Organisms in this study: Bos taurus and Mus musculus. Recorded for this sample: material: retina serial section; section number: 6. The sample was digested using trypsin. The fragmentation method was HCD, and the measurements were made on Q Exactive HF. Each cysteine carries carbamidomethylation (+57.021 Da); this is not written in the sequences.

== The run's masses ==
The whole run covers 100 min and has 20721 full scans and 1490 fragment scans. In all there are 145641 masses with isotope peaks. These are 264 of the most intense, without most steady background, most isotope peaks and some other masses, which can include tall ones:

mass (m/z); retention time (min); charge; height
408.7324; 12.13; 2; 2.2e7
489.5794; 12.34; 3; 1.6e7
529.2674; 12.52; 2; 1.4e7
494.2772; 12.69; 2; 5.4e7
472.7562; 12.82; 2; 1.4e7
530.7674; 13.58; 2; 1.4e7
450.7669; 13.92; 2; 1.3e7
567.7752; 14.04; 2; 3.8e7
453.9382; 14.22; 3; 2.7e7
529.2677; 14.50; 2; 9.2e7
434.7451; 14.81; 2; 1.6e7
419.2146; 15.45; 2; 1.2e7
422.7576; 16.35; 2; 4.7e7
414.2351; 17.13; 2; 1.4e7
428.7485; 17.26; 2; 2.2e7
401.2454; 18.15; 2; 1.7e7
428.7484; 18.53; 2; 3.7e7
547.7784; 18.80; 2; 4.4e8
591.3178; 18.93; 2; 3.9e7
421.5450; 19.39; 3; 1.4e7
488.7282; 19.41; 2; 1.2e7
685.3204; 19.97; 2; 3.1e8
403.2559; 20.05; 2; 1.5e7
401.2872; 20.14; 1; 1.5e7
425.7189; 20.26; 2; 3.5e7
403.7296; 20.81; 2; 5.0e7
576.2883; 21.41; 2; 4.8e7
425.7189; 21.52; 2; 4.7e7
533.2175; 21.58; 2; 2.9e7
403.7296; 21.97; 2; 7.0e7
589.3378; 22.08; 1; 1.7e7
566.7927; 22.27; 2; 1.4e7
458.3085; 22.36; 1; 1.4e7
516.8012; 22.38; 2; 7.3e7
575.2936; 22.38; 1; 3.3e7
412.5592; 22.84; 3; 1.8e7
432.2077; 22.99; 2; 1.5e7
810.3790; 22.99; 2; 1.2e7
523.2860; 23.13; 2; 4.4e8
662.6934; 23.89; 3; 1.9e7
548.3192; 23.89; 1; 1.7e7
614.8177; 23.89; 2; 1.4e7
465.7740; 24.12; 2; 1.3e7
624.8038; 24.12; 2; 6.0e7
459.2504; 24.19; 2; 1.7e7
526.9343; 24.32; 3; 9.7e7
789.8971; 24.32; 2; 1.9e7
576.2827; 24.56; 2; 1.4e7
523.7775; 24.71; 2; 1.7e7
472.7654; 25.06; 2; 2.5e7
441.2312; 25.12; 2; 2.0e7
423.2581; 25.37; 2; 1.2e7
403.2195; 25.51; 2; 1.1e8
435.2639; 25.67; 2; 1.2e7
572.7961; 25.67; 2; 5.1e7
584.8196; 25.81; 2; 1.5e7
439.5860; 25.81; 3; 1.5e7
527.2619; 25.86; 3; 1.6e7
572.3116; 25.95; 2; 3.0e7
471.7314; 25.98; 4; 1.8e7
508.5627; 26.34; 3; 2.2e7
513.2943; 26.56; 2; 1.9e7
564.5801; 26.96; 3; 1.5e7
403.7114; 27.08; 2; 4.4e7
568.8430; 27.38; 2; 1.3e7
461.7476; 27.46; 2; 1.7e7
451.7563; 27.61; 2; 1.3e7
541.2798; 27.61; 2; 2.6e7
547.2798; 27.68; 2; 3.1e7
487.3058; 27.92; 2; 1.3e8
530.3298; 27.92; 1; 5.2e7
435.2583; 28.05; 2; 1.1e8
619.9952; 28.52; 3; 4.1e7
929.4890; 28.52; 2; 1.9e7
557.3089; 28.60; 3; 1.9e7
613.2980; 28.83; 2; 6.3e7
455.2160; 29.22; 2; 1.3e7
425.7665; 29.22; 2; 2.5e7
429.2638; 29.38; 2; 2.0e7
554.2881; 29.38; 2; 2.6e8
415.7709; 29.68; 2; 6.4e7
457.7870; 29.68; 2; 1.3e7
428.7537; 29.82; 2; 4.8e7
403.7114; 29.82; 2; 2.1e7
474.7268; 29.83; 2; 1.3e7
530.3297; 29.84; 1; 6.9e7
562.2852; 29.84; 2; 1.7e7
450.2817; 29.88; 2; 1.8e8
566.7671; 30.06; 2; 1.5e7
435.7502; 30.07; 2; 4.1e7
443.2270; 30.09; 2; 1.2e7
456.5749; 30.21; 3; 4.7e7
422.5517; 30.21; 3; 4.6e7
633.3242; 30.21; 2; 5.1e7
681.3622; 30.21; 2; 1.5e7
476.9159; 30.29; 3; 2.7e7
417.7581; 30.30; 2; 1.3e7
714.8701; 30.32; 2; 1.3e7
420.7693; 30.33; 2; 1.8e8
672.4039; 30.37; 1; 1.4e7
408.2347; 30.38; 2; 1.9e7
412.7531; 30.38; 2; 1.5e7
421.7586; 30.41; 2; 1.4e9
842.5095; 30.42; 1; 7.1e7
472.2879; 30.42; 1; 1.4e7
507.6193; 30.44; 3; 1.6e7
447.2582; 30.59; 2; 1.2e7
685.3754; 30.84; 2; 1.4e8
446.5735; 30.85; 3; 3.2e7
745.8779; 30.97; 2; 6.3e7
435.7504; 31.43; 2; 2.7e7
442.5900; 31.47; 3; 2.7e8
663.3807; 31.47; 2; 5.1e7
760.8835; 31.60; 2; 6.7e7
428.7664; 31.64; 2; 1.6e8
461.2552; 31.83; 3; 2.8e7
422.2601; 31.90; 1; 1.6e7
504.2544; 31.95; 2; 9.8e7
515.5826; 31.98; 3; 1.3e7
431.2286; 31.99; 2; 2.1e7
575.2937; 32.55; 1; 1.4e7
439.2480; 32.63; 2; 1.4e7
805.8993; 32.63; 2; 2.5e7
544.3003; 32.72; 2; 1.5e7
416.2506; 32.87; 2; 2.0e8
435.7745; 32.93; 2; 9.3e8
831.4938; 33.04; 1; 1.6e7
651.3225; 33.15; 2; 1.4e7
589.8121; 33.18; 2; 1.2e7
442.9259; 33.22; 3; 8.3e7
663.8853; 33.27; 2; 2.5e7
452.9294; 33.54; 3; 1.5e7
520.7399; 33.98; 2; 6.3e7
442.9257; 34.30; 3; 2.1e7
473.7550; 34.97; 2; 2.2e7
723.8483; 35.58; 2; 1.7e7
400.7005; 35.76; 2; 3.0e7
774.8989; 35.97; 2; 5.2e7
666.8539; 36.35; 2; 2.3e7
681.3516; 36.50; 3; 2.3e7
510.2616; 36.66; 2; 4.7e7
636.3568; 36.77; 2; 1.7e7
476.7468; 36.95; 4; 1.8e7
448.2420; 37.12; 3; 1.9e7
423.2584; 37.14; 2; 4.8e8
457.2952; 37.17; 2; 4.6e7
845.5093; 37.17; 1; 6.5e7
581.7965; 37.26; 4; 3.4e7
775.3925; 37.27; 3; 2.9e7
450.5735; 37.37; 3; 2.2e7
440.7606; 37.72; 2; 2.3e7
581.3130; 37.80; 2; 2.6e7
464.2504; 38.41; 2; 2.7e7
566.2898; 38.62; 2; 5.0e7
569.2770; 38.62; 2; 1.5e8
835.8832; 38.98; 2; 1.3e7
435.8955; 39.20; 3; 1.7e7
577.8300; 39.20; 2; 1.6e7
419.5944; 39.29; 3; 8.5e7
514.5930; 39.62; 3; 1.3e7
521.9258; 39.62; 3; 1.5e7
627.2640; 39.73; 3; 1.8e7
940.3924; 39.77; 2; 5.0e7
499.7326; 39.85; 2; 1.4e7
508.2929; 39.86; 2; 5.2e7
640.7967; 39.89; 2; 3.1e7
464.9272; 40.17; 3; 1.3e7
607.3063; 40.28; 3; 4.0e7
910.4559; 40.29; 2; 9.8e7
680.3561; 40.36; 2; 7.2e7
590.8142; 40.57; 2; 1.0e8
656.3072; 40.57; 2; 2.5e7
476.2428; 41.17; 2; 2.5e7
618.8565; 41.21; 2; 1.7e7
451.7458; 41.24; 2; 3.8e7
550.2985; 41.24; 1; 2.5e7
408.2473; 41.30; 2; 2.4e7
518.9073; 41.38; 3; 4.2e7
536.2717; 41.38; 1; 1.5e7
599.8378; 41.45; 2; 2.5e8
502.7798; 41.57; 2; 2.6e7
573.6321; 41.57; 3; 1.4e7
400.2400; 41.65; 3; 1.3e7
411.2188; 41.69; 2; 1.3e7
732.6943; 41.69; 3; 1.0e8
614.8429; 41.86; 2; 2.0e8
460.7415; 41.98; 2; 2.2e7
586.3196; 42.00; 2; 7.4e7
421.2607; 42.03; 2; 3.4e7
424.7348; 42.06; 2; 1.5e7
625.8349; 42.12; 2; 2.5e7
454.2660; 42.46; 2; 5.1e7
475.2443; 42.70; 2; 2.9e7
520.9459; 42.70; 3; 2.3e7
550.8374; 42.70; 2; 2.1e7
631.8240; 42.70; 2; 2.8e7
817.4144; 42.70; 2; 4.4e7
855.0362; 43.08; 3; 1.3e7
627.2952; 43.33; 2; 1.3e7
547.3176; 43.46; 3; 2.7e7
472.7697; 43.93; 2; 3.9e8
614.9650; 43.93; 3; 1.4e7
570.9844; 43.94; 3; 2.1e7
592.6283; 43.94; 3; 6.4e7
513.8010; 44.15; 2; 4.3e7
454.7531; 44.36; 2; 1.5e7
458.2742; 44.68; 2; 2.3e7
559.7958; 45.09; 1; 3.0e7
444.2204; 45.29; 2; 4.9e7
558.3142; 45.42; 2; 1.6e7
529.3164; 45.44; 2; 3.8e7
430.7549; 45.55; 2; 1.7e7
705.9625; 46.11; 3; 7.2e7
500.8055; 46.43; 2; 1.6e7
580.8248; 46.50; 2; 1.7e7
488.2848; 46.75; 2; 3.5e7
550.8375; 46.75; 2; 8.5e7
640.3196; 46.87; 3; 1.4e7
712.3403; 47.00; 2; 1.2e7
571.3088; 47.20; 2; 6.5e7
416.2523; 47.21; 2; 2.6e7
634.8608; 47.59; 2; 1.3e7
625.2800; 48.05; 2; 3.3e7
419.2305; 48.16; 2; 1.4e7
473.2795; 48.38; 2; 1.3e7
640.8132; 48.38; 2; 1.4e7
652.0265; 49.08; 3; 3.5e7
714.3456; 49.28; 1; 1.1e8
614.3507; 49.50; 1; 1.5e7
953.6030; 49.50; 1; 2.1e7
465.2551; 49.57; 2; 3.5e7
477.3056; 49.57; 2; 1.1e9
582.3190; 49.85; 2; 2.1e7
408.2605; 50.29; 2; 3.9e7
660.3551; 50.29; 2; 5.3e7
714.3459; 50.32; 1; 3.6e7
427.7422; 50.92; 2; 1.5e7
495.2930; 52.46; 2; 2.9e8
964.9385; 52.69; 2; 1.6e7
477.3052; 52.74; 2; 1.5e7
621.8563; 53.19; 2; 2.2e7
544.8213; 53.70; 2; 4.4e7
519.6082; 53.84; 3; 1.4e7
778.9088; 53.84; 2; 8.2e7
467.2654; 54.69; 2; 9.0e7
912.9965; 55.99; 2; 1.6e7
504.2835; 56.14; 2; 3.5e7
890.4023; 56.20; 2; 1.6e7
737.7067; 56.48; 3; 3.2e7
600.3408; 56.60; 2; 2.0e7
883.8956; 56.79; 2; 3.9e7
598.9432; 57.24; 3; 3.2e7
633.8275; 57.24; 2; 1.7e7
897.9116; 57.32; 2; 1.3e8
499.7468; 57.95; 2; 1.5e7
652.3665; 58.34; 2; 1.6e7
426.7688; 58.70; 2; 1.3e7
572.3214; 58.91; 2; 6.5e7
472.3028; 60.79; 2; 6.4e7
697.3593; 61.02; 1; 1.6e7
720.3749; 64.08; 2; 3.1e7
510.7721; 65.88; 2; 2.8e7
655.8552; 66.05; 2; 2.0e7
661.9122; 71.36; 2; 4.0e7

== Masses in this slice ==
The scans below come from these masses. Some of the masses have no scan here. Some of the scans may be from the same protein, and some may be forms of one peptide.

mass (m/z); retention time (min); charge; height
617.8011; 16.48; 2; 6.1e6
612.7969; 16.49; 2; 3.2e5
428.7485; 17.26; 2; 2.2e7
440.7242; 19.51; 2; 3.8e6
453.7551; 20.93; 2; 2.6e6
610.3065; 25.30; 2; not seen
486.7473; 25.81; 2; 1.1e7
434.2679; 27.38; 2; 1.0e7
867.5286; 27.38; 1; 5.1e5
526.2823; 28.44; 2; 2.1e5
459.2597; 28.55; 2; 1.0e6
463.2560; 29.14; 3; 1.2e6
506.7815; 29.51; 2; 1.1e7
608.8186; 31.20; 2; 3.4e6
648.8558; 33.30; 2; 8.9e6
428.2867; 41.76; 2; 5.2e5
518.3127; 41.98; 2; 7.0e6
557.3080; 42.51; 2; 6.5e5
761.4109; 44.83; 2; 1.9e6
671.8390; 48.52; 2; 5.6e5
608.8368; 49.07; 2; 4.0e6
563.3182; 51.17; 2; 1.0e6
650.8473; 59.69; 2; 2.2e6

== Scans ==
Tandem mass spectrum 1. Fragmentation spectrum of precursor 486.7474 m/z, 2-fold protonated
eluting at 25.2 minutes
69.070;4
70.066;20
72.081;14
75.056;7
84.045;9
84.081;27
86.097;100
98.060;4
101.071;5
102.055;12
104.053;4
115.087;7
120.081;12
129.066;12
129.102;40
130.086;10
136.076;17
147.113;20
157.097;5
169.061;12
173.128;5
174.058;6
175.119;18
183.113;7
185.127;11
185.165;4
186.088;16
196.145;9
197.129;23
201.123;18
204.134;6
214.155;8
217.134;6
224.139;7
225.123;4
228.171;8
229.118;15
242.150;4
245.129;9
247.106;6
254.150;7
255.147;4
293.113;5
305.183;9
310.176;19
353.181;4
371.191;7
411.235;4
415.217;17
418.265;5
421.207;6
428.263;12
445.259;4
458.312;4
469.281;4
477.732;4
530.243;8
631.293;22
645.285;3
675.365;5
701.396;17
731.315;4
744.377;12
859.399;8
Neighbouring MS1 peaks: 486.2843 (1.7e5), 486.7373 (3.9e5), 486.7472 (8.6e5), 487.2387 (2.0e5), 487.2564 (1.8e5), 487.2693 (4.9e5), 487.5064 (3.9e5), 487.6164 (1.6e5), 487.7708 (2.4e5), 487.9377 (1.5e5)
First choice: IDITDTER[Label:13C(6)15N(4)]
Est. probability: 99%
Source protein: Cadherin-related family member 1 (Cdhr1, Q8VHP6)
What each peak is: 86.097 is immonium L/I; 631.293 is y5; 201.123 is a2; 415.217 is y3; 229.118 is b2; 102.055 is immonium E; 744.377 is y6; 185.127 is y1; 84.045 is immonium E-H2O; 530.243 is y4; 859.399 is y7

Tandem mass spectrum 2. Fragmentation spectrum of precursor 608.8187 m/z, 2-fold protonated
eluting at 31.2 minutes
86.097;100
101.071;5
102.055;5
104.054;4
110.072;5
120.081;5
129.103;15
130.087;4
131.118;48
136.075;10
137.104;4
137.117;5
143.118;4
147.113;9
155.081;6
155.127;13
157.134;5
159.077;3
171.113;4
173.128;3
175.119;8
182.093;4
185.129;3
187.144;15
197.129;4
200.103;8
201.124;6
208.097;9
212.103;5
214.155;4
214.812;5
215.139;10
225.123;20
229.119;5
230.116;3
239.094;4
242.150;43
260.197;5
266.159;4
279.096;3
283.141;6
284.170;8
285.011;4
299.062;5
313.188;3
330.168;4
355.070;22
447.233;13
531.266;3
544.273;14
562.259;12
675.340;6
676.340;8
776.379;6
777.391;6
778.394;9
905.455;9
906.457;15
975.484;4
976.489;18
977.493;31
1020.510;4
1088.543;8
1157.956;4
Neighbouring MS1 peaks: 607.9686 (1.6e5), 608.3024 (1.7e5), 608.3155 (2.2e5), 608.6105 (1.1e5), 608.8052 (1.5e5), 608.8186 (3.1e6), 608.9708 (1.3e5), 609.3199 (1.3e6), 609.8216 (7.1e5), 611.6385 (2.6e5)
First choice: LQAGATLDYEK[Label:13C(6)15N(2)]
Est. probability: 99%
Source protein: Cadherin-related family member 1 (Cdhr1, Q8VHP6)
What each peak is: 86.097 is immonium L/I; 242.150 is b2; 225.123 is b2-NH3; 447.233 is y3; 155.127 is y1; 562.259 is y4; 136.075 is immonium Y; 284.170 is y2; 200.103 is internal AGA; 675.340 is y5; 101.071 is immonium Q; 102.055 is immonium E; 212.103 is internal GAT-H2O; 137.117 is y1-H2O; 266.159 is y2-H2O; 214.155 is a2; 330.168 is internal TLD; 975.484 is y9; 313.188 is b3; 230.116 is internal GAT

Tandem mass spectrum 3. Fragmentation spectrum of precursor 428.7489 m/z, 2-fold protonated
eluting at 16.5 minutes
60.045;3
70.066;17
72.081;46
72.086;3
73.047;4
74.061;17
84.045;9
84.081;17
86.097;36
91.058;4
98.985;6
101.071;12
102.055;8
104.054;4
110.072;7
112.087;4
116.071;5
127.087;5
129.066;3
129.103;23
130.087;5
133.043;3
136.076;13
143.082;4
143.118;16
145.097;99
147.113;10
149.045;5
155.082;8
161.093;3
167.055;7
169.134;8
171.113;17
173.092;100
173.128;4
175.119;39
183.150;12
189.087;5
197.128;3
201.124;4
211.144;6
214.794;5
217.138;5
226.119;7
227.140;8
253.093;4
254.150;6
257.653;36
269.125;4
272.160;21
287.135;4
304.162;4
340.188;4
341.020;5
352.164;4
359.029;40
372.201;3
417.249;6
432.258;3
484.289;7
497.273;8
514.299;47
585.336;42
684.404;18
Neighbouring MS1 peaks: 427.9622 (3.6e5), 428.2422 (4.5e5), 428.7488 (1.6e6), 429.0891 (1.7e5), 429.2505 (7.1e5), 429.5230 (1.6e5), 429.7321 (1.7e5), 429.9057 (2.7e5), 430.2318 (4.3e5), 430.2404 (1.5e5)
First choice: TAVAPIER
Est. probability: 90%
Source protein: ADP/ATP translocase 2 (Slc25a5, P51881) (or a close relative)
What each peak is: 173.092 is b2; 145.097 is a2; 514.299 is y4; 72.081 is immonium V; 585.336 is y5; 175.119 is y1; 86.097 is immonium L/I; 257.653 is y4++; 272.160 is b3; 684.404 is y6; 171.113 is internal AV; 74.061 is a1; 70.066 is immonium P; 143.118 is internal AV-CO; 183.150 is internal PI-CO; 84.045 is immonium E-H2O; 497.273 is y4-NH3; 155.082 is b2-H2O; 102.055 is immonium E; 211.144 is internal PI; 254.150 is b3-H2O; 417.249 is y3; 304.162 is y2; 340.188 is internal PIE; 112.087 is immonium R-NH3; 287.135 is y2-NH3

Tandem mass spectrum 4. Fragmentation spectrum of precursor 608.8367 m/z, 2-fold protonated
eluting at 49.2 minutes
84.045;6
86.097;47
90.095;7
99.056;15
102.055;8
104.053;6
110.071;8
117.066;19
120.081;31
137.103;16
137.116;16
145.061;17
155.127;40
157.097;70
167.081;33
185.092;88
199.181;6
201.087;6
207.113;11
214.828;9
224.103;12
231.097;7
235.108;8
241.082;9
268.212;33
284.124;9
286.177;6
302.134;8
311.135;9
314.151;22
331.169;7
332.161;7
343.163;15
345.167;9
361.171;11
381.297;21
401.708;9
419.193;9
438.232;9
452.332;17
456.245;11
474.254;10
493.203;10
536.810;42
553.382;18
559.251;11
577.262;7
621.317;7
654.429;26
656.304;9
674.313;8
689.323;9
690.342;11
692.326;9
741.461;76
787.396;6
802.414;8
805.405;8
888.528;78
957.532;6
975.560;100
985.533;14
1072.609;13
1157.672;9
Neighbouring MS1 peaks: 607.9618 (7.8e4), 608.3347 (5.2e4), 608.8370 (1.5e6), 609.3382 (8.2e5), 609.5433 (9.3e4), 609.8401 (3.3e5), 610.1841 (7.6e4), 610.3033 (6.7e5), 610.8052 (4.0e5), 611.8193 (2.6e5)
First choice: GSPSFSTTALLK[Label:13C(6)15N(2)]
Est. probability: 99%
Source protein: Cadherin-related family member 1 (Cdhr1, Q8VHP6)
What each peak is: 975.560 is y9; 185.092 is internal SP; 888.528 is y8; 741.461 is y7; 157.097 is internal SP-CO; 86.097 is immonium L/I; 536.810 is y10++; 155.127 is y1; 167.081 is internal SP-H2O; 268.212 is y2; 120.081 is immonium F; 654.429 is y6; 314.151 is internal PSF-H2O; 381.297 is y3; 117.066 is a2; 553.382 is y5; 452.332 is y4; 145.061 is b2; 137.116 is y1-H2O; 1072.609 is y10; 224.103 is b3-H2O; 361.171 is internal STTA; 207.113 is internal SF-CO; 419.193 is internal SPSF; 311.135 is b4-H2O; 235.108 is internal SF; 332.161 is internal PSF; 286.177 is internal TAL

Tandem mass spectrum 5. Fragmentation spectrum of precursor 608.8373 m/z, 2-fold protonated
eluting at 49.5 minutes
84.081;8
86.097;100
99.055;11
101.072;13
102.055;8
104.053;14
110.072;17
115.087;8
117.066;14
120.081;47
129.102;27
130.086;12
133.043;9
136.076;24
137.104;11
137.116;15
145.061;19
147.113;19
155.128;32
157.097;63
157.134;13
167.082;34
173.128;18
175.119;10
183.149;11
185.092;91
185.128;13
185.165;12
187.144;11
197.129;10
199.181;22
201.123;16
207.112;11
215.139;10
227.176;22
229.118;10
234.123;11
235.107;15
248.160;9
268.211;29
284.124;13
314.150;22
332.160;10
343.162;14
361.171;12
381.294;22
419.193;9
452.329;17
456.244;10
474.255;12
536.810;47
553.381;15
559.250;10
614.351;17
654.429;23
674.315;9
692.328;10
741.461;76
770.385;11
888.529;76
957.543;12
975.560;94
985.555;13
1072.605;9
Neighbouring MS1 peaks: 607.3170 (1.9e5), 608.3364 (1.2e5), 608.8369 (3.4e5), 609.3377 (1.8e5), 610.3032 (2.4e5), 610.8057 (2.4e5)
Same precursor as scan 4 and at about the same time. The peaks in common include scan 4's y4, y5, y6, y7, y8, y9, y10 and y10++.
First choice: GSPSFSTTALLK[Label:13C(6)15N(2)]
Est. probability: 99%
Source protein: Cadherin-related family member 1 (Cdhr1, Q8VHP6)
What each peak is: 86.097 is immonium L/I; 975.560 is y9; 185.092 is internal SP; 741.461 is y7; 888.529 is y8; 157.097 is internal SP-CO; 120.081 is immonium F; 536.810 is y10++; 167.082 is internal SP-H2O; 155.128 is y1; 268.211 is y2; 654.429 is y6; 314.150 is internal PSF-H2O; 227.176 is internal LL; 199.181 is internal LL-CO; 381.294 is y3; 145.061 is b2; 452.329 is y4; 235.107 is internal SF; 137.116 is y1-H2O; 553.381 is y5; 117.066 is a2; 185.128 is internal AL; 157.134 is internal AL-CO; 957.543 is y9-H2O; 361.171 is internal STTA; 207.112 is internal SF-CO; 332.160 is internal PSF; 419.193 is internal SPSF; 1072.605 is y10

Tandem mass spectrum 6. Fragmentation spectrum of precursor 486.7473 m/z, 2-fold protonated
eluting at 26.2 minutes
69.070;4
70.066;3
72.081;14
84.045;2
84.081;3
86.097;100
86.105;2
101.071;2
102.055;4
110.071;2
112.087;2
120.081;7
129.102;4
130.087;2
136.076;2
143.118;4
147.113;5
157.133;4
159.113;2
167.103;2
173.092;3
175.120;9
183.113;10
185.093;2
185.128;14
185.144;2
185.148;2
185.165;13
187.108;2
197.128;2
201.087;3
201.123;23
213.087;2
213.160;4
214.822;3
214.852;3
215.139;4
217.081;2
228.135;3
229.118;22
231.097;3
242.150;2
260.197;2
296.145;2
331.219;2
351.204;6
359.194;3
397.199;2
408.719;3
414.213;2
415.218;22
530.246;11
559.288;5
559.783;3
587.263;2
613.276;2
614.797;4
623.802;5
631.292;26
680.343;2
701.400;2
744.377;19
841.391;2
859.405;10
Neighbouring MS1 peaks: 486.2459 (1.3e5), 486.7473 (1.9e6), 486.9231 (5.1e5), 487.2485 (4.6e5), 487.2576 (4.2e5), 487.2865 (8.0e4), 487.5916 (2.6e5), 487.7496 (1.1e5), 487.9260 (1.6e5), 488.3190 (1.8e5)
Same precursor as scan 1. The peaks in common include scan 1's b2, y1, y3, y4, y5, y6 and y7.
First choice: IDITDTER[Label:13C(6)15N(4)]
Est. probability: 99%
Source protein: Cadherin-related family member 1 (Cdhr1, Q8VHP6)
What each peak is: 86.097 is immonium L/I; 631.292 is y5; 201.123 is a2; 229.118 is b2; 415.218 is y3; 744.377 is y6; 185.128 is y1; 530.246 is y4; 859.405 is y7; 215.139 is internal IT; 102.055 is immonium E; 231.097 is internal TE; 613.276 is y5-H2O; 197.128 is internal IT-H2O; 84.045 is immonium E-H2O; 217.081 is internal TD; 213.087 is internal TE-H2O; 841.391 is y7-H2O

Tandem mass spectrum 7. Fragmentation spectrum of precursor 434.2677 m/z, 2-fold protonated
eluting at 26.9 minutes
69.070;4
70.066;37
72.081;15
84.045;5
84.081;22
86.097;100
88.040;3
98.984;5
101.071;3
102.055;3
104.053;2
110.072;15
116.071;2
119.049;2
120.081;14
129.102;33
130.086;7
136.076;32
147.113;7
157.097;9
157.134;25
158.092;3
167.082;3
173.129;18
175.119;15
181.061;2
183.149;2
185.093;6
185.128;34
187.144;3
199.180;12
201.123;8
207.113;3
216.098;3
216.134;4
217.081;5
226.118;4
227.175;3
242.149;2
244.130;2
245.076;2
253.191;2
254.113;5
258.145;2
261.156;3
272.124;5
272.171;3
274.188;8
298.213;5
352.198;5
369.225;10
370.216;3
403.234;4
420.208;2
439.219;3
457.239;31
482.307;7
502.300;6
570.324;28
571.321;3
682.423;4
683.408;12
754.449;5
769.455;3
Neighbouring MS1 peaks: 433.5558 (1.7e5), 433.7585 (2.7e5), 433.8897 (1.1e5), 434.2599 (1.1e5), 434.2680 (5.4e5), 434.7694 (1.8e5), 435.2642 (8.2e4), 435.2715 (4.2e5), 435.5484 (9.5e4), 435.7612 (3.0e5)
First choice: IAIISQGR[Label:13C(6)15N(4)]
Est. probability: 99%
Source protein: Retinal-specific phospholipid-transporting ATPase ABCA4 (Abca4, O35600)
What each peak is: 86.097 is immonium L/I; 185.128 is b2; 457.239 is y4; 570.324 is y5; 157.134 is a2; 683.408 is b7; 84.045 is immonium Q-NH3; 352.198 is y3-H2O; 298.213 is b3; 754.449 is y7; 101.071 is immonium Q; 242.149 is y2

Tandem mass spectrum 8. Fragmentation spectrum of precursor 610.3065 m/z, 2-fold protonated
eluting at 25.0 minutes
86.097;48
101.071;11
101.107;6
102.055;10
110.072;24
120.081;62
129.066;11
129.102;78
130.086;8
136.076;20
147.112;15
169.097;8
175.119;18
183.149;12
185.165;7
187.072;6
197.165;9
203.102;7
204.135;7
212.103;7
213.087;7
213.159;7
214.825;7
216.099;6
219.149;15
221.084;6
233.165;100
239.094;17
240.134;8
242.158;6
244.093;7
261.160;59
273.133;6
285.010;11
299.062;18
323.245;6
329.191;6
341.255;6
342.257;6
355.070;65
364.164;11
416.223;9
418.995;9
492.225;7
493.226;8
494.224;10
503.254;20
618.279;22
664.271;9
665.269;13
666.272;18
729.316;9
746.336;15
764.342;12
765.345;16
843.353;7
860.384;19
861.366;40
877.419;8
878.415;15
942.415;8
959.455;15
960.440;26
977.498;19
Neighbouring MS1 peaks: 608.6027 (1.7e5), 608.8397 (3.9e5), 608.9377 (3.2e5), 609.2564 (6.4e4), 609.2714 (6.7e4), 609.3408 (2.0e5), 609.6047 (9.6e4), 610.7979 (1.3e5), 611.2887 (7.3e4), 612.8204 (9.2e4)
First choice: LFVNQDSSSSK[Label:13C(6)15N(2)]
Est. probability: 99%
Source protein: Meckelin (Tmem67, Q8BR76)
What each peak is: 233.165 is a2; 120.081 is immonium F; 261.160 is b2; 86.097 is immonium L/I; 960.440 is b9-H2O; 618.279 is y6; 503.254 is y5; 860.384 is y8; 959.455 is y9; 746.336 is y7; 101.071 is immonium Q; 416.223 is y4; 729.316 is y7-NH3; 942.415 is y9-NH3; 843.353 is y8-NH3; 242.158 is y2; 329.191 is y3

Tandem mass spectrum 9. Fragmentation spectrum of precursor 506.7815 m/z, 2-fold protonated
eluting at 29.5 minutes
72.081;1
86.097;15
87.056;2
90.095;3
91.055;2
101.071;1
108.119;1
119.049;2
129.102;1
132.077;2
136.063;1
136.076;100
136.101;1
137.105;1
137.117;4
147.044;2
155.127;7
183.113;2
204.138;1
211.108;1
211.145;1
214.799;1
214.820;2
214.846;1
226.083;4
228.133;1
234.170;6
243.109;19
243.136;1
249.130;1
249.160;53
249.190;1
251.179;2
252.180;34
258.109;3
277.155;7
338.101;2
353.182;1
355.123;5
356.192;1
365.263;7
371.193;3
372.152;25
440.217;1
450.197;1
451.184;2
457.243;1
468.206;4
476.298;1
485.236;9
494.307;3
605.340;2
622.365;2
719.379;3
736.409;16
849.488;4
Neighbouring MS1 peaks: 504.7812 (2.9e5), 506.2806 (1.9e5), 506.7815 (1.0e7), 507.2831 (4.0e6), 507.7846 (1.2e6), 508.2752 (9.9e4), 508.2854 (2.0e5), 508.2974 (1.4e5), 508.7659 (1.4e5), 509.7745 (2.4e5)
First choice: YLNQELPK[Label:13C(6)15N(2)]
Est. probability: 99%
Source protein: Prominin-1 (Prom1, O54990)
What each peak is: 136.076 is immonium Y; 249.160 is a2; 252.180 is y2; 372.152 is internal NQE; 243.109 is internal NQ; 736.409 is y6; 86.097 is immonium L/I; 485.236 is internal LNQE; 365.263 is y3; 155.127 is y1; 277.155 is b2; 234.170 is y2-H2O; 849.488 is y7; 137.117 is y1-H2O; 258.109 is internal QE; 371.193 is internal QEL; 719.379 is y6-NH3; 494.307 is y4; 605.340 is y5-NH3; 622.365 is y5; 87.056 is immonium N; 243.136 is internal EL; 356.192 is internal LNQ; 476.298 is y4-H2O; 228.133 is internal LN; 101.071 is immonium Q; 353.182 is internal QEL-H2O; 211.145 is internal LP

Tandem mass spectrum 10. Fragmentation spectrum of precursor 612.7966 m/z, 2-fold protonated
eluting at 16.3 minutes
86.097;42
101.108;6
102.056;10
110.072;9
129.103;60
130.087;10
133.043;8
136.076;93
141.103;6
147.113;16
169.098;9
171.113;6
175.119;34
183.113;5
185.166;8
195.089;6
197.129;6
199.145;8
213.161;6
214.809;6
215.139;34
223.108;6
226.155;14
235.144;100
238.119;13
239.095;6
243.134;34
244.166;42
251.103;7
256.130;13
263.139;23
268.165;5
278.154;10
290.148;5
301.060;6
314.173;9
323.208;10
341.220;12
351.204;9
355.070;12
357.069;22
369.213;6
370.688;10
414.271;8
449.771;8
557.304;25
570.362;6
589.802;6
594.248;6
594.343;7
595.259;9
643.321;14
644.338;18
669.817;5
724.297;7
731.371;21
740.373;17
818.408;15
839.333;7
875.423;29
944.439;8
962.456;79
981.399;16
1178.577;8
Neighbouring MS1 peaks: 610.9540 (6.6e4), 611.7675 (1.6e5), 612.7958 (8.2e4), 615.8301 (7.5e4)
First choice: VYSGSSSPAVDR
Est. probability: 99%
Source protein: Retinal-specific phospholipid-transporting ATPase ABCA4 (Abca4, O35600)
What each peak is: 235.144 is a2; 136.076 is immonium Y; 962.456 is y10; 175.119 is y1; 875.423 is y9; 557.304 is y5; 263.139 is b2; 731.371 is y7; 644.338 is y6; 818.408 is y8; 238.119 is internal SPA-H2O; 256.130 is internal SPA; 169.098 is internal PA; 944.439 is y10-H2O; 251.103 is internal YS; 141.103 is internal PA-CO; 171.113 is internal AV; 223.108 is internal YS-CO; 268.165 is internal PAV; 290.148 is y2

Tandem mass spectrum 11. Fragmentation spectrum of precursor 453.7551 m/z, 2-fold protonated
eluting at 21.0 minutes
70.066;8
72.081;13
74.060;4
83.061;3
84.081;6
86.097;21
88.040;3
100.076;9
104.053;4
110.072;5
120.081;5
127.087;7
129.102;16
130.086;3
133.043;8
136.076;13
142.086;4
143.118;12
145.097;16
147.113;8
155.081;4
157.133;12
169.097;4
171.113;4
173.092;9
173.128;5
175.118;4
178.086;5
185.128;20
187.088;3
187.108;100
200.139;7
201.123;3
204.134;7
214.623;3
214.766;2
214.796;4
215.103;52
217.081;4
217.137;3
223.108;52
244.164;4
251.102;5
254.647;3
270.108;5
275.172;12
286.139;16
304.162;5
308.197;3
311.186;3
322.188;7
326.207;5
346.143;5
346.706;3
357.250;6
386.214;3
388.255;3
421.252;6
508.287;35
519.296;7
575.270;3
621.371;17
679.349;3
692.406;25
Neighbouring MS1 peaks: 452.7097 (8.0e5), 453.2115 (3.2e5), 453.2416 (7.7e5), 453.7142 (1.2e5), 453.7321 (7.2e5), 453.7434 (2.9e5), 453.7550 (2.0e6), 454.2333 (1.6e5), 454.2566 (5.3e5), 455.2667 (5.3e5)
First choice: DVALSVHR[Label:13C(6)15N(4)]
Est. probability: 99%
Source protein: Transmembrane protein 237 (Tmem237, Q3V0J1)
What each peak is: 187.108 is a2; 215.103 is b2; 508.287 is y4; 692.406 is y6; 86.097 is immonium L/I; 185.128 is y1; 621.371 is y5; 286.139 is b3; 72.081 is immonium V; 143.118 is internal VA-CO; 322.188 is y2; 421.252 is y3; 110.072 is immonium H; 173.128 is internal LS-CO; 171.113 is internal VA; 311.186 is y5++; 254.647 is y4++; 201.123 is internal LS; 346.706 is y6++; 88.040 is a1

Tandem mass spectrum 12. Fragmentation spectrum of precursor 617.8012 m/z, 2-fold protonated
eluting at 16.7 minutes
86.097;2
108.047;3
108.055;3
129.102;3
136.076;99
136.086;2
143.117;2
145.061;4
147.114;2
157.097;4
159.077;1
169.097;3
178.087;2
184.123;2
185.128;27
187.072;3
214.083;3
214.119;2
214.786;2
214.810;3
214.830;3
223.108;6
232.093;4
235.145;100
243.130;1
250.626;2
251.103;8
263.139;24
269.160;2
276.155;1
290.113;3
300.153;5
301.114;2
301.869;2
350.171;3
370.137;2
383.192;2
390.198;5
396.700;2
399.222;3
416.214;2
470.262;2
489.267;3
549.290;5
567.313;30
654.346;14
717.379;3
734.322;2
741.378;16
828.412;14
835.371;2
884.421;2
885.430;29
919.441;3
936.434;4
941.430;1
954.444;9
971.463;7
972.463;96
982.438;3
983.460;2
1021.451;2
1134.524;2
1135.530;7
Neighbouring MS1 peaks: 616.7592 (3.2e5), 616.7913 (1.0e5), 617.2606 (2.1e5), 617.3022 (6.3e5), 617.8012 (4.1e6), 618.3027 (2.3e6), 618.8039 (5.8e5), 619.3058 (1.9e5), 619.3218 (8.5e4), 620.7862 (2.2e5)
Relative to scan 10, the neutral mass is about 10.01 Da heavier. Recurring here: that scan's b2. Moved by the same mass: that scan's y1 to 185.128, y2 to 300.153, y5 to 567.313, y6 to 654.346, y7 to 741.378.
First choice: VYSGSSSPAVDR[Label:13C(6)15N(4)]
Est. probability: 99%
Source protein: Retinal-specific phospholipid-transporting ATPase ABCA4 (Abca4, O35600)
What each peak is: 235.145 is a2; 136.076 is immonium Y; 972.463 is y10; 567.313 is y5; 885.430 is y9; 185.128 is y1; 263.139 is b2; 741.378 is y7; 828.412 is y8; 654.346 is y6; 251.103 is internal YS; 1135.530 is y11; 223.108 is internal YS-CO; 300.153 is y2; 232.093 is internal SGS; 145.061 is internal SG; 350.171 is b3; 399.222 is y3; 214.083 is internal SGS-H2O; 169.097 is internal PA; 383.192 is internal PAVD; 470.262 is y4

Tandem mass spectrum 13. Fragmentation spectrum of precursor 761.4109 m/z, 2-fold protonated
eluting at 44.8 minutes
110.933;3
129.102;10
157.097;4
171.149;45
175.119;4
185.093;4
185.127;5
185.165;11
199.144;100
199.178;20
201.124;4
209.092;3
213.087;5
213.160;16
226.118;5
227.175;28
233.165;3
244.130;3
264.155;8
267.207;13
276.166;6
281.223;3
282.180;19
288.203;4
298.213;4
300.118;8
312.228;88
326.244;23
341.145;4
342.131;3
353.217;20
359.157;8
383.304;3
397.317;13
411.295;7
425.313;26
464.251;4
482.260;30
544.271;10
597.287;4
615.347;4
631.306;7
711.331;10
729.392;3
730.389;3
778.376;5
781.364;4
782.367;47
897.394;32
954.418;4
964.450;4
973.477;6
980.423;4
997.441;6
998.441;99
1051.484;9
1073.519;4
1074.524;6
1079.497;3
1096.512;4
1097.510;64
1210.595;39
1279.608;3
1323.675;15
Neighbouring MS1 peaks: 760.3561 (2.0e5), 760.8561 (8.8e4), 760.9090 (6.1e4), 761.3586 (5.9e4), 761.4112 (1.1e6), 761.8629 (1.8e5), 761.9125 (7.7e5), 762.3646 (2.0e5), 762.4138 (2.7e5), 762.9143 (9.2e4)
First choice: VVILVTDANDEAPR[Label:13C(6)15N(4)]
Est. probability: 99%
Source protein: Cadherin-related family member 1 (Cdhr1, Q8VHP6)
What each peak is: 199.144 is b2; 998.441 is y9; 312.228 is b3; 1097.510 is y10; 782.367 is y7; 171.149 is a2; 1210.595 is y11; 897.394 is y8; 482.260 is y4; 227.175 is internal IL; 425.313 is b4; 326.244 is internal VIL; 353.217 is y3; 282.180 is y2; 213.160 is internal VI; 1323.675 is y12; 397.317 is a4; 185.165 is internal VI-CO; 711.331 is y6; 185.127 is y1; 980.423 is y9-H2O; 597.287 is y5; 201.124 is internal VT; 464.251 is y4-H2O; 1079.497 is y10-H2O

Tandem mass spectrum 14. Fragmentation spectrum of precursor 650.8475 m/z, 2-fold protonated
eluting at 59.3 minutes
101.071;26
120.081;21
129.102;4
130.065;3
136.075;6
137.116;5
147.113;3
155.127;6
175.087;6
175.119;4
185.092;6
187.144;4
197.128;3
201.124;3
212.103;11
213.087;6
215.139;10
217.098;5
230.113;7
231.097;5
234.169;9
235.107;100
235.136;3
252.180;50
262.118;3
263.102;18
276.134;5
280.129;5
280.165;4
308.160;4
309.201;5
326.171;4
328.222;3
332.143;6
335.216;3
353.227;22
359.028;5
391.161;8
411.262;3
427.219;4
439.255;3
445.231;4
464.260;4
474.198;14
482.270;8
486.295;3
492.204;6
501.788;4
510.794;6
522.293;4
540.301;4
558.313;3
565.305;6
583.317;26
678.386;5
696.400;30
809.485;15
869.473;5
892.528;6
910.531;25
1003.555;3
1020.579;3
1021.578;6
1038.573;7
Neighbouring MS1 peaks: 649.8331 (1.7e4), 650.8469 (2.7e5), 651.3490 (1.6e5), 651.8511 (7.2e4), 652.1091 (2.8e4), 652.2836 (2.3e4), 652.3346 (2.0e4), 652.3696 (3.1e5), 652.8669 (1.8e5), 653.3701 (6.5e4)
First choice: DFQTLLTETPK[Label:13C(6)15N(2)]
Est. probability: 99%
Source protein: Prominin-1 (Prom1, O54990)
What each peak is: 235.107 is a2; 252.180 is y2; 696.400 is y6; 583.317 is y5; 101.071 is immonium Q; 910.531 is y8; 353.227 is y3; 120.081 is immonium F; 263.102 is b2; 809.485 is y7; 474.198 is b4-H2O; 212.103 is internal QT-H2O; 215.139 is internal TL; 234.169 is y2-H2O; 391.161 is b3; 482.270 is y4; 230.113 is internal QT; 510.794 is y9-H2O++; 492.204 is b4; 892.528 is y8-H2O; 213.087 is internal TE-H2O; 332.143 is internal TET; 155.127 is y1; 565.305 is y5-H2O; 678.386 is y6-H2O; 276.134 is internal FQ; 231.097 is internal TE; 137.116 is y1-H2O; 464.260 is y4-H2O; 445.231 is internal LTET; 187.144 is internal TL-CO; 197.128 is internal TL-H2O; 328.222 is internal TLL; 1020.579 is y9-H2O; 335.216 is y3-H2O

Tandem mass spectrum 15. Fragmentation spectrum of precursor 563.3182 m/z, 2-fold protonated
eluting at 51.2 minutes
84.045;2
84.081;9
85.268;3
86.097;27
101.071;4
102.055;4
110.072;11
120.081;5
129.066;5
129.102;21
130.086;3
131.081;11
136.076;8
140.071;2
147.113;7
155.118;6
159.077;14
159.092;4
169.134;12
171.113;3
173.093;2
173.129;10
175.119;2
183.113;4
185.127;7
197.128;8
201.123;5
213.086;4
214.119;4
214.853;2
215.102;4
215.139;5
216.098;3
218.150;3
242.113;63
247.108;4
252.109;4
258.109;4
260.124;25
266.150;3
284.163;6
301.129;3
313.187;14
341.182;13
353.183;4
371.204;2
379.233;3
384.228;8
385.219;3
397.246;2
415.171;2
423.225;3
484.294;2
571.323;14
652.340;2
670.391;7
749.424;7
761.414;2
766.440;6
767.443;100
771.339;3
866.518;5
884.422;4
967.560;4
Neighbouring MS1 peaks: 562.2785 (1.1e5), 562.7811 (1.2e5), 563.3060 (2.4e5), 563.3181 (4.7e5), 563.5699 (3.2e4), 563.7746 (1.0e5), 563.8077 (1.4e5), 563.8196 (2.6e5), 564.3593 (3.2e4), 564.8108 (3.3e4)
First choice: SATVPVSIWR[Label:13C(6)15N(4)]
Est. probability: 99%
Source protein: Meckelin (Tmem67, Q8BR76)
What each peak is: 767.443 is y6; 242.113 is b3-H2O; 86.097 is immonium L/I; 260.124 is b3; 159.077 is b2; 571.323 is y4; 341.182 is b4-H2O; 169.134 is internal VP-CO; 131.081 is a2; 173.129 is internal TV-CO; 384.228 is y6++; 197.128 is internal VP; 670.391 is y5; 185.127 is y1; 284.163 is internal PVS; 201.123 is internal TV; 866.518 is y7; 183.113 is internal TV-H2O; 967.560 is y8; 159.092 is immonium W; 266.150 is internal PVS-H2O; 371.204 is y2; 173.093 is internal AT; 484.294 is y3; 397.246 is internal TVPV

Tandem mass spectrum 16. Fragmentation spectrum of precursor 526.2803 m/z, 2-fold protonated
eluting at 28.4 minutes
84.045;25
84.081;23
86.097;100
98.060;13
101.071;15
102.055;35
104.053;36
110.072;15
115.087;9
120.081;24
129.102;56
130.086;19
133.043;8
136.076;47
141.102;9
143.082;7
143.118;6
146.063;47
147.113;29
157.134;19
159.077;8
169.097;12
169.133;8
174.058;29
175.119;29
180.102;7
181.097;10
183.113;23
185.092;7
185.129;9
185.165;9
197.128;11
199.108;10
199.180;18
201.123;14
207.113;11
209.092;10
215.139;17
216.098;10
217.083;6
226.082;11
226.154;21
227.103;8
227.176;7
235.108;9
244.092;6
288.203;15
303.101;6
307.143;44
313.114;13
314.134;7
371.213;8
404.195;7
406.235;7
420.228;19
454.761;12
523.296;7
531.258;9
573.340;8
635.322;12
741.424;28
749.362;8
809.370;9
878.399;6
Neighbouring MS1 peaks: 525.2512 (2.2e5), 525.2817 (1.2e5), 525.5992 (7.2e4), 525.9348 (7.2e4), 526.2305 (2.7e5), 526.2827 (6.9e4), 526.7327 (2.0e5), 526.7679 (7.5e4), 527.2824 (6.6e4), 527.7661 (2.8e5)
First choice: TGPLHEELR
Est. probability: 95%
Source protein: Sarcosine dehydrogenase (SARDH, E1BB28, Bos taurus)
What each peak is: 86.097 is immonium L/I; 102.055 is immonium E; 175.119 is y1; 84.045 is immonium E-H2O; 288.203 is y2; 110.072 is immonium H; 635.322 is b6; 159.077 is b2

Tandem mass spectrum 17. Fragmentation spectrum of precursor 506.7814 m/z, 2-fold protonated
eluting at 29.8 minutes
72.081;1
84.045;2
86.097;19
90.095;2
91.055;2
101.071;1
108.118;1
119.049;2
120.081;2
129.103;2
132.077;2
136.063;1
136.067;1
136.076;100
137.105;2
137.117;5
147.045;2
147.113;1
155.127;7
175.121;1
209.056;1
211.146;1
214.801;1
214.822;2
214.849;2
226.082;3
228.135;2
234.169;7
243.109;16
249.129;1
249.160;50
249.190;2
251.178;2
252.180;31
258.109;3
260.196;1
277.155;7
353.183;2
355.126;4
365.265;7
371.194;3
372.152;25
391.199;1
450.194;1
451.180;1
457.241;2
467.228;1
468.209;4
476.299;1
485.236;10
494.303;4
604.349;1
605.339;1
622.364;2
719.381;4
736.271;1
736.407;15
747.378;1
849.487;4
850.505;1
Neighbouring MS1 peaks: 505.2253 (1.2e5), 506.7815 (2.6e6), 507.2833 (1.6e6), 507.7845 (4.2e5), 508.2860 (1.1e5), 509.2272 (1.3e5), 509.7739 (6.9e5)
Same precursor as scan 9 and at about the same time. The peaks in common include that scan's b2, y1, y2, y3, y4, y5, y6 and y7.
First choice: YLNQELPK[Label:13C(6)15N(2)]
Est. probability: 99%
Source protein: Prominin-1 (Prom1, O54990)
What each peak is: 136.076 is immonium Y; 249.160 is a2; 252.180 is y2; 372.152 is internal NQE; 86.097 is immonium L/I; 243.109 is internal NQ; 736.407 is y6; 485.236 is internal LNQE; 234.169 is y2-H2O; 155.127 is y1; 277.155 is b2; 365.265 is y3; 137.117 is y1-H2O; 494.303 is y4; 849.487 is y7; 719.381 is y6-NH3; 258.109 is internal QE; 371.194 is internal QEL; 622.364 is y5; 228.135 is internal LN; 353.183 is internal QEL-H2O; 84.045 is immonium E-H2O; 605.339 is y5-NH3; 101.071 is immonium Q; 604.349 is y5-H2O; 476.299 is y4-H2O; 211.146 is internal LP; 391.199 is b3

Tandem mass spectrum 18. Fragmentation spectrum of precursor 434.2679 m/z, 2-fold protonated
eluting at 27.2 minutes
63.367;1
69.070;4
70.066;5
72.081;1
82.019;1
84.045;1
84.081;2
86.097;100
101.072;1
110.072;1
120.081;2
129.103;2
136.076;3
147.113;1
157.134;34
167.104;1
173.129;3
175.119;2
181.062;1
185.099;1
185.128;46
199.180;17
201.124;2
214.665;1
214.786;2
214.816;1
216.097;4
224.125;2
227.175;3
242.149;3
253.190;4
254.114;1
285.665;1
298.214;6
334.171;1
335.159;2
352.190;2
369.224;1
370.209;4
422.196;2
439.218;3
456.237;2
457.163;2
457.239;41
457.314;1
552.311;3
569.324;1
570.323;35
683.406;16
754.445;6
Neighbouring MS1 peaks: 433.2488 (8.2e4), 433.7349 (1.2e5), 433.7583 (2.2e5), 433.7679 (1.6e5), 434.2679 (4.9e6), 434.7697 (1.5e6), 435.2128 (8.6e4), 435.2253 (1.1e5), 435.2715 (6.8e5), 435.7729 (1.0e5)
The same precursor as scan 7 and at about the same time. Recurring here: that scan's b2, b3, b7, y2, y4, y5 and y7.
First choice: IAIISQGR[Label:13C(6)15N(4)]
Est. probability: 99%
Source protein: Retinal-specific phospholipid-transporting ATPase ABCA4 (Abca4, O35600)
What each peak is: 86.097 is immonium L/I; 185.128 is b2; 457.239 is y4; 570.323 is y5; 157.134 is a2; 199.180 is internal II-CO; 683.406 is b7; 754.445 is y7; 298.214 is b3; 370.209 is y3; 216.097 is internal SQ; 227.175 is internal II; 552.311 is y5-H2O; 173.129 is internal IS-CO; 242.149 is y2; 201.124 is internal IS; 84.045 is immonium Q-NH3; 101.072 is immonium Q; 285.665 is y5++

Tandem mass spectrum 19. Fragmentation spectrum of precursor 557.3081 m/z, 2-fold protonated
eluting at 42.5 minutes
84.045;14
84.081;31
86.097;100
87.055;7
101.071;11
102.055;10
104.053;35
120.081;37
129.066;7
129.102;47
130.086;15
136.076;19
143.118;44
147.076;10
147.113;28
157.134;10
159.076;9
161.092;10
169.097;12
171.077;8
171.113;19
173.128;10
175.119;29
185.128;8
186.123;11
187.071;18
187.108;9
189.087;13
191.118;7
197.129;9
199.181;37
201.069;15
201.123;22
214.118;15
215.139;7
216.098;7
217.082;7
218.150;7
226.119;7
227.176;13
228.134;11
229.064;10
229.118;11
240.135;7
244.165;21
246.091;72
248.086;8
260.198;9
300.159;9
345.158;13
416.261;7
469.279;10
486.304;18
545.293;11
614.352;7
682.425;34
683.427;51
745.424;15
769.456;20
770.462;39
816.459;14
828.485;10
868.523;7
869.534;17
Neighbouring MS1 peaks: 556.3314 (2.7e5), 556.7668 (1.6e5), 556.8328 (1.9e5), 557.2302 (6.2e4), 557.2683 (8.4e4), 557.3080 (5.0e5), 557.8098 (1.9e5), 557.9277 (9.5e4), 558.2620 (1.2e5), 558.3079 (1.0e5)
First choice: MNVSPVPTLR
Est. probability: 99%
Source protein: Histone-lysine N-methyltransferase KMT5C (Kmt5c, Q6Q783)
What each peak is: 86.097 is immonium L/I; 246.091 is b2; 104.053 is immonium M; 682.425 is y6; 175.119 is y1; 769.456 is y7; 486.304 is y4; 345.158 is b3; 229.064 is b2-NH3; 469.279 is y4-NH3; 87.055 is immonium N; 868.523 is y8

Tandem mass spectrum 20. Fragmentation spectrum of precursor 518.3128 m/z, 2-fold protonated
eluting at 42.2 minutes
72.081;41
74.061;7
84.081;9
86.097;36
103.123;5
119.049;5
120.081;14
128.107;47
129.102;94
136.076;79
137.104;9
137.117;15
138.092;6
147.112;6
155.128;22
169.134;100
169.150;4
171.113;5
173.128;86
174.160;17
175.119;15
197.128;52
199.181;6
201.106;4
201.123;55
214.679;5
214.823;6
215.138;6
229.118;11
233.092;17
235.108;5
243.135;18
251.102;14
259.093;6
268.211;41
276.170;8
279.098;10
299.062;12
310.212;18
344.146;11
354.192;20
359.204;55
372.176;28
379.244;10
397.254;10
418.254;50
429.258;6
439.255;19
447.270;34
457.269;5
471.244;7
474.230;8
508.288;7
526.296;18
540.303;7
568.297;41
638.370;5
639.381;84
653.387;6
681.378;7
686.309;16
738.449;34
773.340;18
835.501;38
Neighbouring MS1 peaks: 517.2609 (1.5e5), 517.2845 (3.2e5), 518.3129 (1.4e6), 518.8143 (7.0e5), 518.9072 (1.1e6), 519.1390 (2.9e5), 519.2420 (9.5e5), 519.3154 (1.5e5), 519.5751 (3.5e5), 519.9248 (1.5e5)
First choice: VTPVLEEIK[Label:13C(6)15N(2)]
Est. probability: 99%
Source protein: Prominin-1 (Prom1, O54990)
What each peak is: 173.128 is a2; 201.123 is b2; 418.254 is y7++; 568.297 is internal PVLEE; 72.081 is immonium V; 268.211 is y2; 835.501 is y7; 86.097 is immonium L/I; 738.449 is y6; 372.176 is internal LEE; 155.128 is y1; 439.255 is internal PVLE; 310.212 is internal PVL; 526.296 is y4; 137.117 is y1-H2O; 379.244 is y3-H2O; 397.254 is y3; 508.288 is y4-H2O; 681.378 is internal PVLEEI; 471.244 is internal VLEE; 74.061 is immonium T

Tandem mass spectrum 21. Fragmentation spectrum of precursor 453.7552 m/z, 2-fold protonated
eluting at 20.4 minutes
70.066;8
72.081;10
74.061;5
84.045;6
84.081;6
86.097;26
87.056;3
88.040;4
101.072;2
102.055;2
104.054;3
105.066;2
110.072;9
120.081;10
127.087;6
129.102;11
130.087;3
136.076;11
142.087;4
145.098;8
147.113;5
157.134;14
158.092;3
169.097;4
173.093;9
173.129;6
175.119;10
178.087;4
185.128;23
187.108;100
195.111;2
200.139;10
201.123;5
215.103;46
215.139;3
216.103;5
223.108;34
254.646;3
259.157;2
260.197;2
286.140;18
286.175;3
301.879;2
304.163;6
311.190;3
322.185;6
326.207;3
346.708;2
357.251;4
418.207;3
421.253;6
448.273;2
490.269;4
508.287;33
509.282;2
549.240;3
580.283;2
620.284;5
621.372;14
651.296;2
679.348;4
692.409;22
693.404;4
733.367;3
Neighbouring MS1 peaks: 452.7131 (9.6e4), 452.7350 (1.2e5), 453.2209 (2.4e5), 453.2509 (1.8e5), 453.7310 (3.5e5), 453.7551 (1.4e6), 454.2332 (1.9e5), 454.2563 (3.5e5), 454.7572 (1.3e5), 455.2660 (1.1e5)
The same precursor as scan 11. Recurring here: that scan's y2, y3, y4, y4++, y5, y5++, y6 and y6++.
First choice: DVALSVHR[Label:13C(6)15N(4)]
Est. probability: 99%
Source protein: Transmembrane protein 237 (Tmem237, Q3V0J1)
What each peak is: 187.108 is a2; 215.103 is b2; 508.287 is y4; 86.097 is immonium L/I; 185.128 is y1; 692.409 is y6; 286.140 is b3; 621.372 is y5; 72.081 is immonium V; 110.072 is immonium H; 421.253 is y3; 322.185 is y2; 173.129 is internal LS-CO; 201.123 is internal LS; 216.103 is b2 isotope; 88.040 is a1; 254.646 is y4++; 311.190 is y5++; 346.708 is y6++

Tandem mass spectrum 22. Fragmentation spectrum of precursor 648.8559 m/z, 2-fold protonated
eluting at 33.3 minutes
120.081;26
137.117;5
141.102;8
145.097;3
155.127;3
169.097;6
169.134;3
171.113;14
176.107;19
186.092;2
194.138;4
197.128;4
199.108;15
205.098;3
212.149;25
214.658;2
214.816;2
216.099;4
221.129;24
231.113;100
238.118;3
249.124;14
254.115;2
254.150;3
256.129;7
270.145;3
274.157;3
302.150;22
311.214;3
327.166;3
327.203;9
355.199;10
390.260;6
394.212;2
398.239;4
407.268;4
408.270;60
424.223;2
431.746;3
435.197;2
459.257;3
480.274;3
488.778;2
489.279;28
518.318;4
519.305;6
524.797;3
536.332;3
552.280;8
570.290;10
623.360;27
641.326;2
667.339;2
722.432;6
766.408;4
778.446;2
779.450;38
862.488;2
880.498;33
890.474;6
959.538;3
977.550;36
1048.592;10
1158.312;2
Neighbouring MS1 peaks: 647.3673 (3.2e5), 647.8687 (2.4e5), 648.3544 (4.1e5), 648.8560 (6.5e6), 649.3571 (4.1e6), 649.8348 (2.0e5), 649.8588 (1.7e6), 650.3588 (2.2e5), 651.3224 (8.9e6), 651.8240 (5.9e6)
First choice: FTAPTGVSQPVGK[Label:13C(6)15N(2)]
Est. probability: 99%
Source protein: Transmembrane protein 237 (Tmem237, Q3V0J1)
What each peak is: 231.113 is b2-H2O; 408.270 is y4; 779.450 is y8; 977.550 is y10; 880.498 is y9; 489.279 is y10++; 623.360 is y6; 120.081 is immonium F; 212.149 is y2; 221.129 is a2; 302.150 is b3-H2O; 199.108 is internal PT; 171.113 is internal PT-CO; 249.124 is b2; 1048.592 is y11; 355.199 is internal PTGV; 570.290 is internal PTGVSQ; 141.102 is internal AP-CO; 256.129 is internal PTG; 169.097 is internal AP; 722.432 is y7; 519.305 is y5-NH3; 390.260 is y4-H2O; 137.117 is y1-H2O; 216.099 is internal SQ; 194.138 is y2-H2O; 197.128 is internal PV; 169.134 is internal PV-CO; 254.150 is internal PVG; 327.166 is internal APTG; 959.538 is y10-H2O; 155.127 is y1; 270.145 is internal TAP; 524.797 is y11++; 238.118 is internal PTG-H2O; 431.746 is y9-H2O++; 311.214 is y3; 480.274 is y10-H2O++; 536.332 is y5; 862.488 is y9-H2O

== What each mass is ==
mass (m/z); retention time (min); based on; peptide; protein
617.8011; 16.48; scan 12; VYSGSSSPAVDR[Label:13C(6)15N(4)]; Abca4
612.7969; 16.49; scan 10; VYSGSSSPAVDR; Abca4
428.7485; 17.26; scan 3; TAVAPIER; Slc25a5 (or a close relative)
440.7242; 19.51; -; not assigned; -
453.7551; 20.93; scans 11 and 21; DVALSVHR[Label:13C(6)15N(4)]; Tmem237
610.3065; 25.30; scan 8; LFVNQDSSSSK[Label:13C(6)15N(2)]; Tmem67
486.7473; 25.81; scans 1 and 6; IDITDTER[Label:13C(6)15N(4)]; Cdhr1
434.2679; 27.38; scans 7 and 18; IAIISQGR[Label:13C(6)15N(4)]; Abca4
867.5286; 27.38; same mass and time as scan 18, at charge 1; IAIISQGR[Label:13C(6)15N(4)]; Abca4
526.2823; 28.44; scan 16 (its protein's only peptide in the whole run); TGPLHEELR; SARDH (rests on one peptide)
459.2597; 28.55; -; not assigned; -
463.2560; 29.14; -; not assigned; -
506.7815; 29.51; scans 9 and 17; YLNQELPK[Label:13C(6)15N(2)]; Prom1
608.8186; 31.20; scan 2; LQAGATLDYEK[Label:13C(6)15N(2)]; Cdhr1
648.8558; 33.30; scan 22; FTAPTGVSQPVGK[Label:13C(6)15N(2)]; Tmem237
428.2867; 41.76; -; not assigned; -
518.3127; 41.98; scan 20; VTPVLEEIK[Label:13C(6)15N(2)]; Prom1
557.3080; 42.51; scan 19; MNVSPVPTLR; Kmt5c
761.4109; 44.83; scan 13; VVILVTDANDEAPR[Label:13C(6)15N(4)]; Cdhr1
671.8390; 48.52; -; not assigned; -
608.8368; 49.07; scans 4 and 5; GSPSFSTTALLK[Label:13C(6)15N(2)]; Cdhr1
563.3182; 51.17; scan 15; SATVPVSIWR[Label:13C(6)15N(4)]; Tmem67
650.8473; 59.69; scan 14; DFQTLLTETPK[Label:13C(6)15N(2)]; Prom1

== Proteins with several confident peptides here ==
- Scans 1, 2, 4, 5, 6 and 13: 4 peptides of Cadherin-related family member 1 (Cdhr1, Q8VHP6). These scans cover residues 121-134, 193-203 and 663-682 of its 859 residues.
- Scans 7, 10, 12 and 18: 2 peptides of Retinal-specific phospholipid-transporting ATPase ABCA4 (Abca4, O35600). These scans cover residues 1130-1137 and 1945-1956 of its 2310 residues.
- Scans 8 and 15: 2 peptides of Meckelin (Tmem67, Q8BR76). These scans cover residues 422-432 and 657-666 of its 992 residues.
- Scans 9, 14, 17 and 20: 3 peptides of Prominin-1 (Prom1, O54990). These scans cover residues 201-211, 250-258 and 420-427 of its 867 residues.
- Scans 11, 21 and 22: 2 peptides of Transmembrane protein 237 (Tmem237, Q3V0J1). These scans cover residues 188-200 and 238-245 of its 427 residues.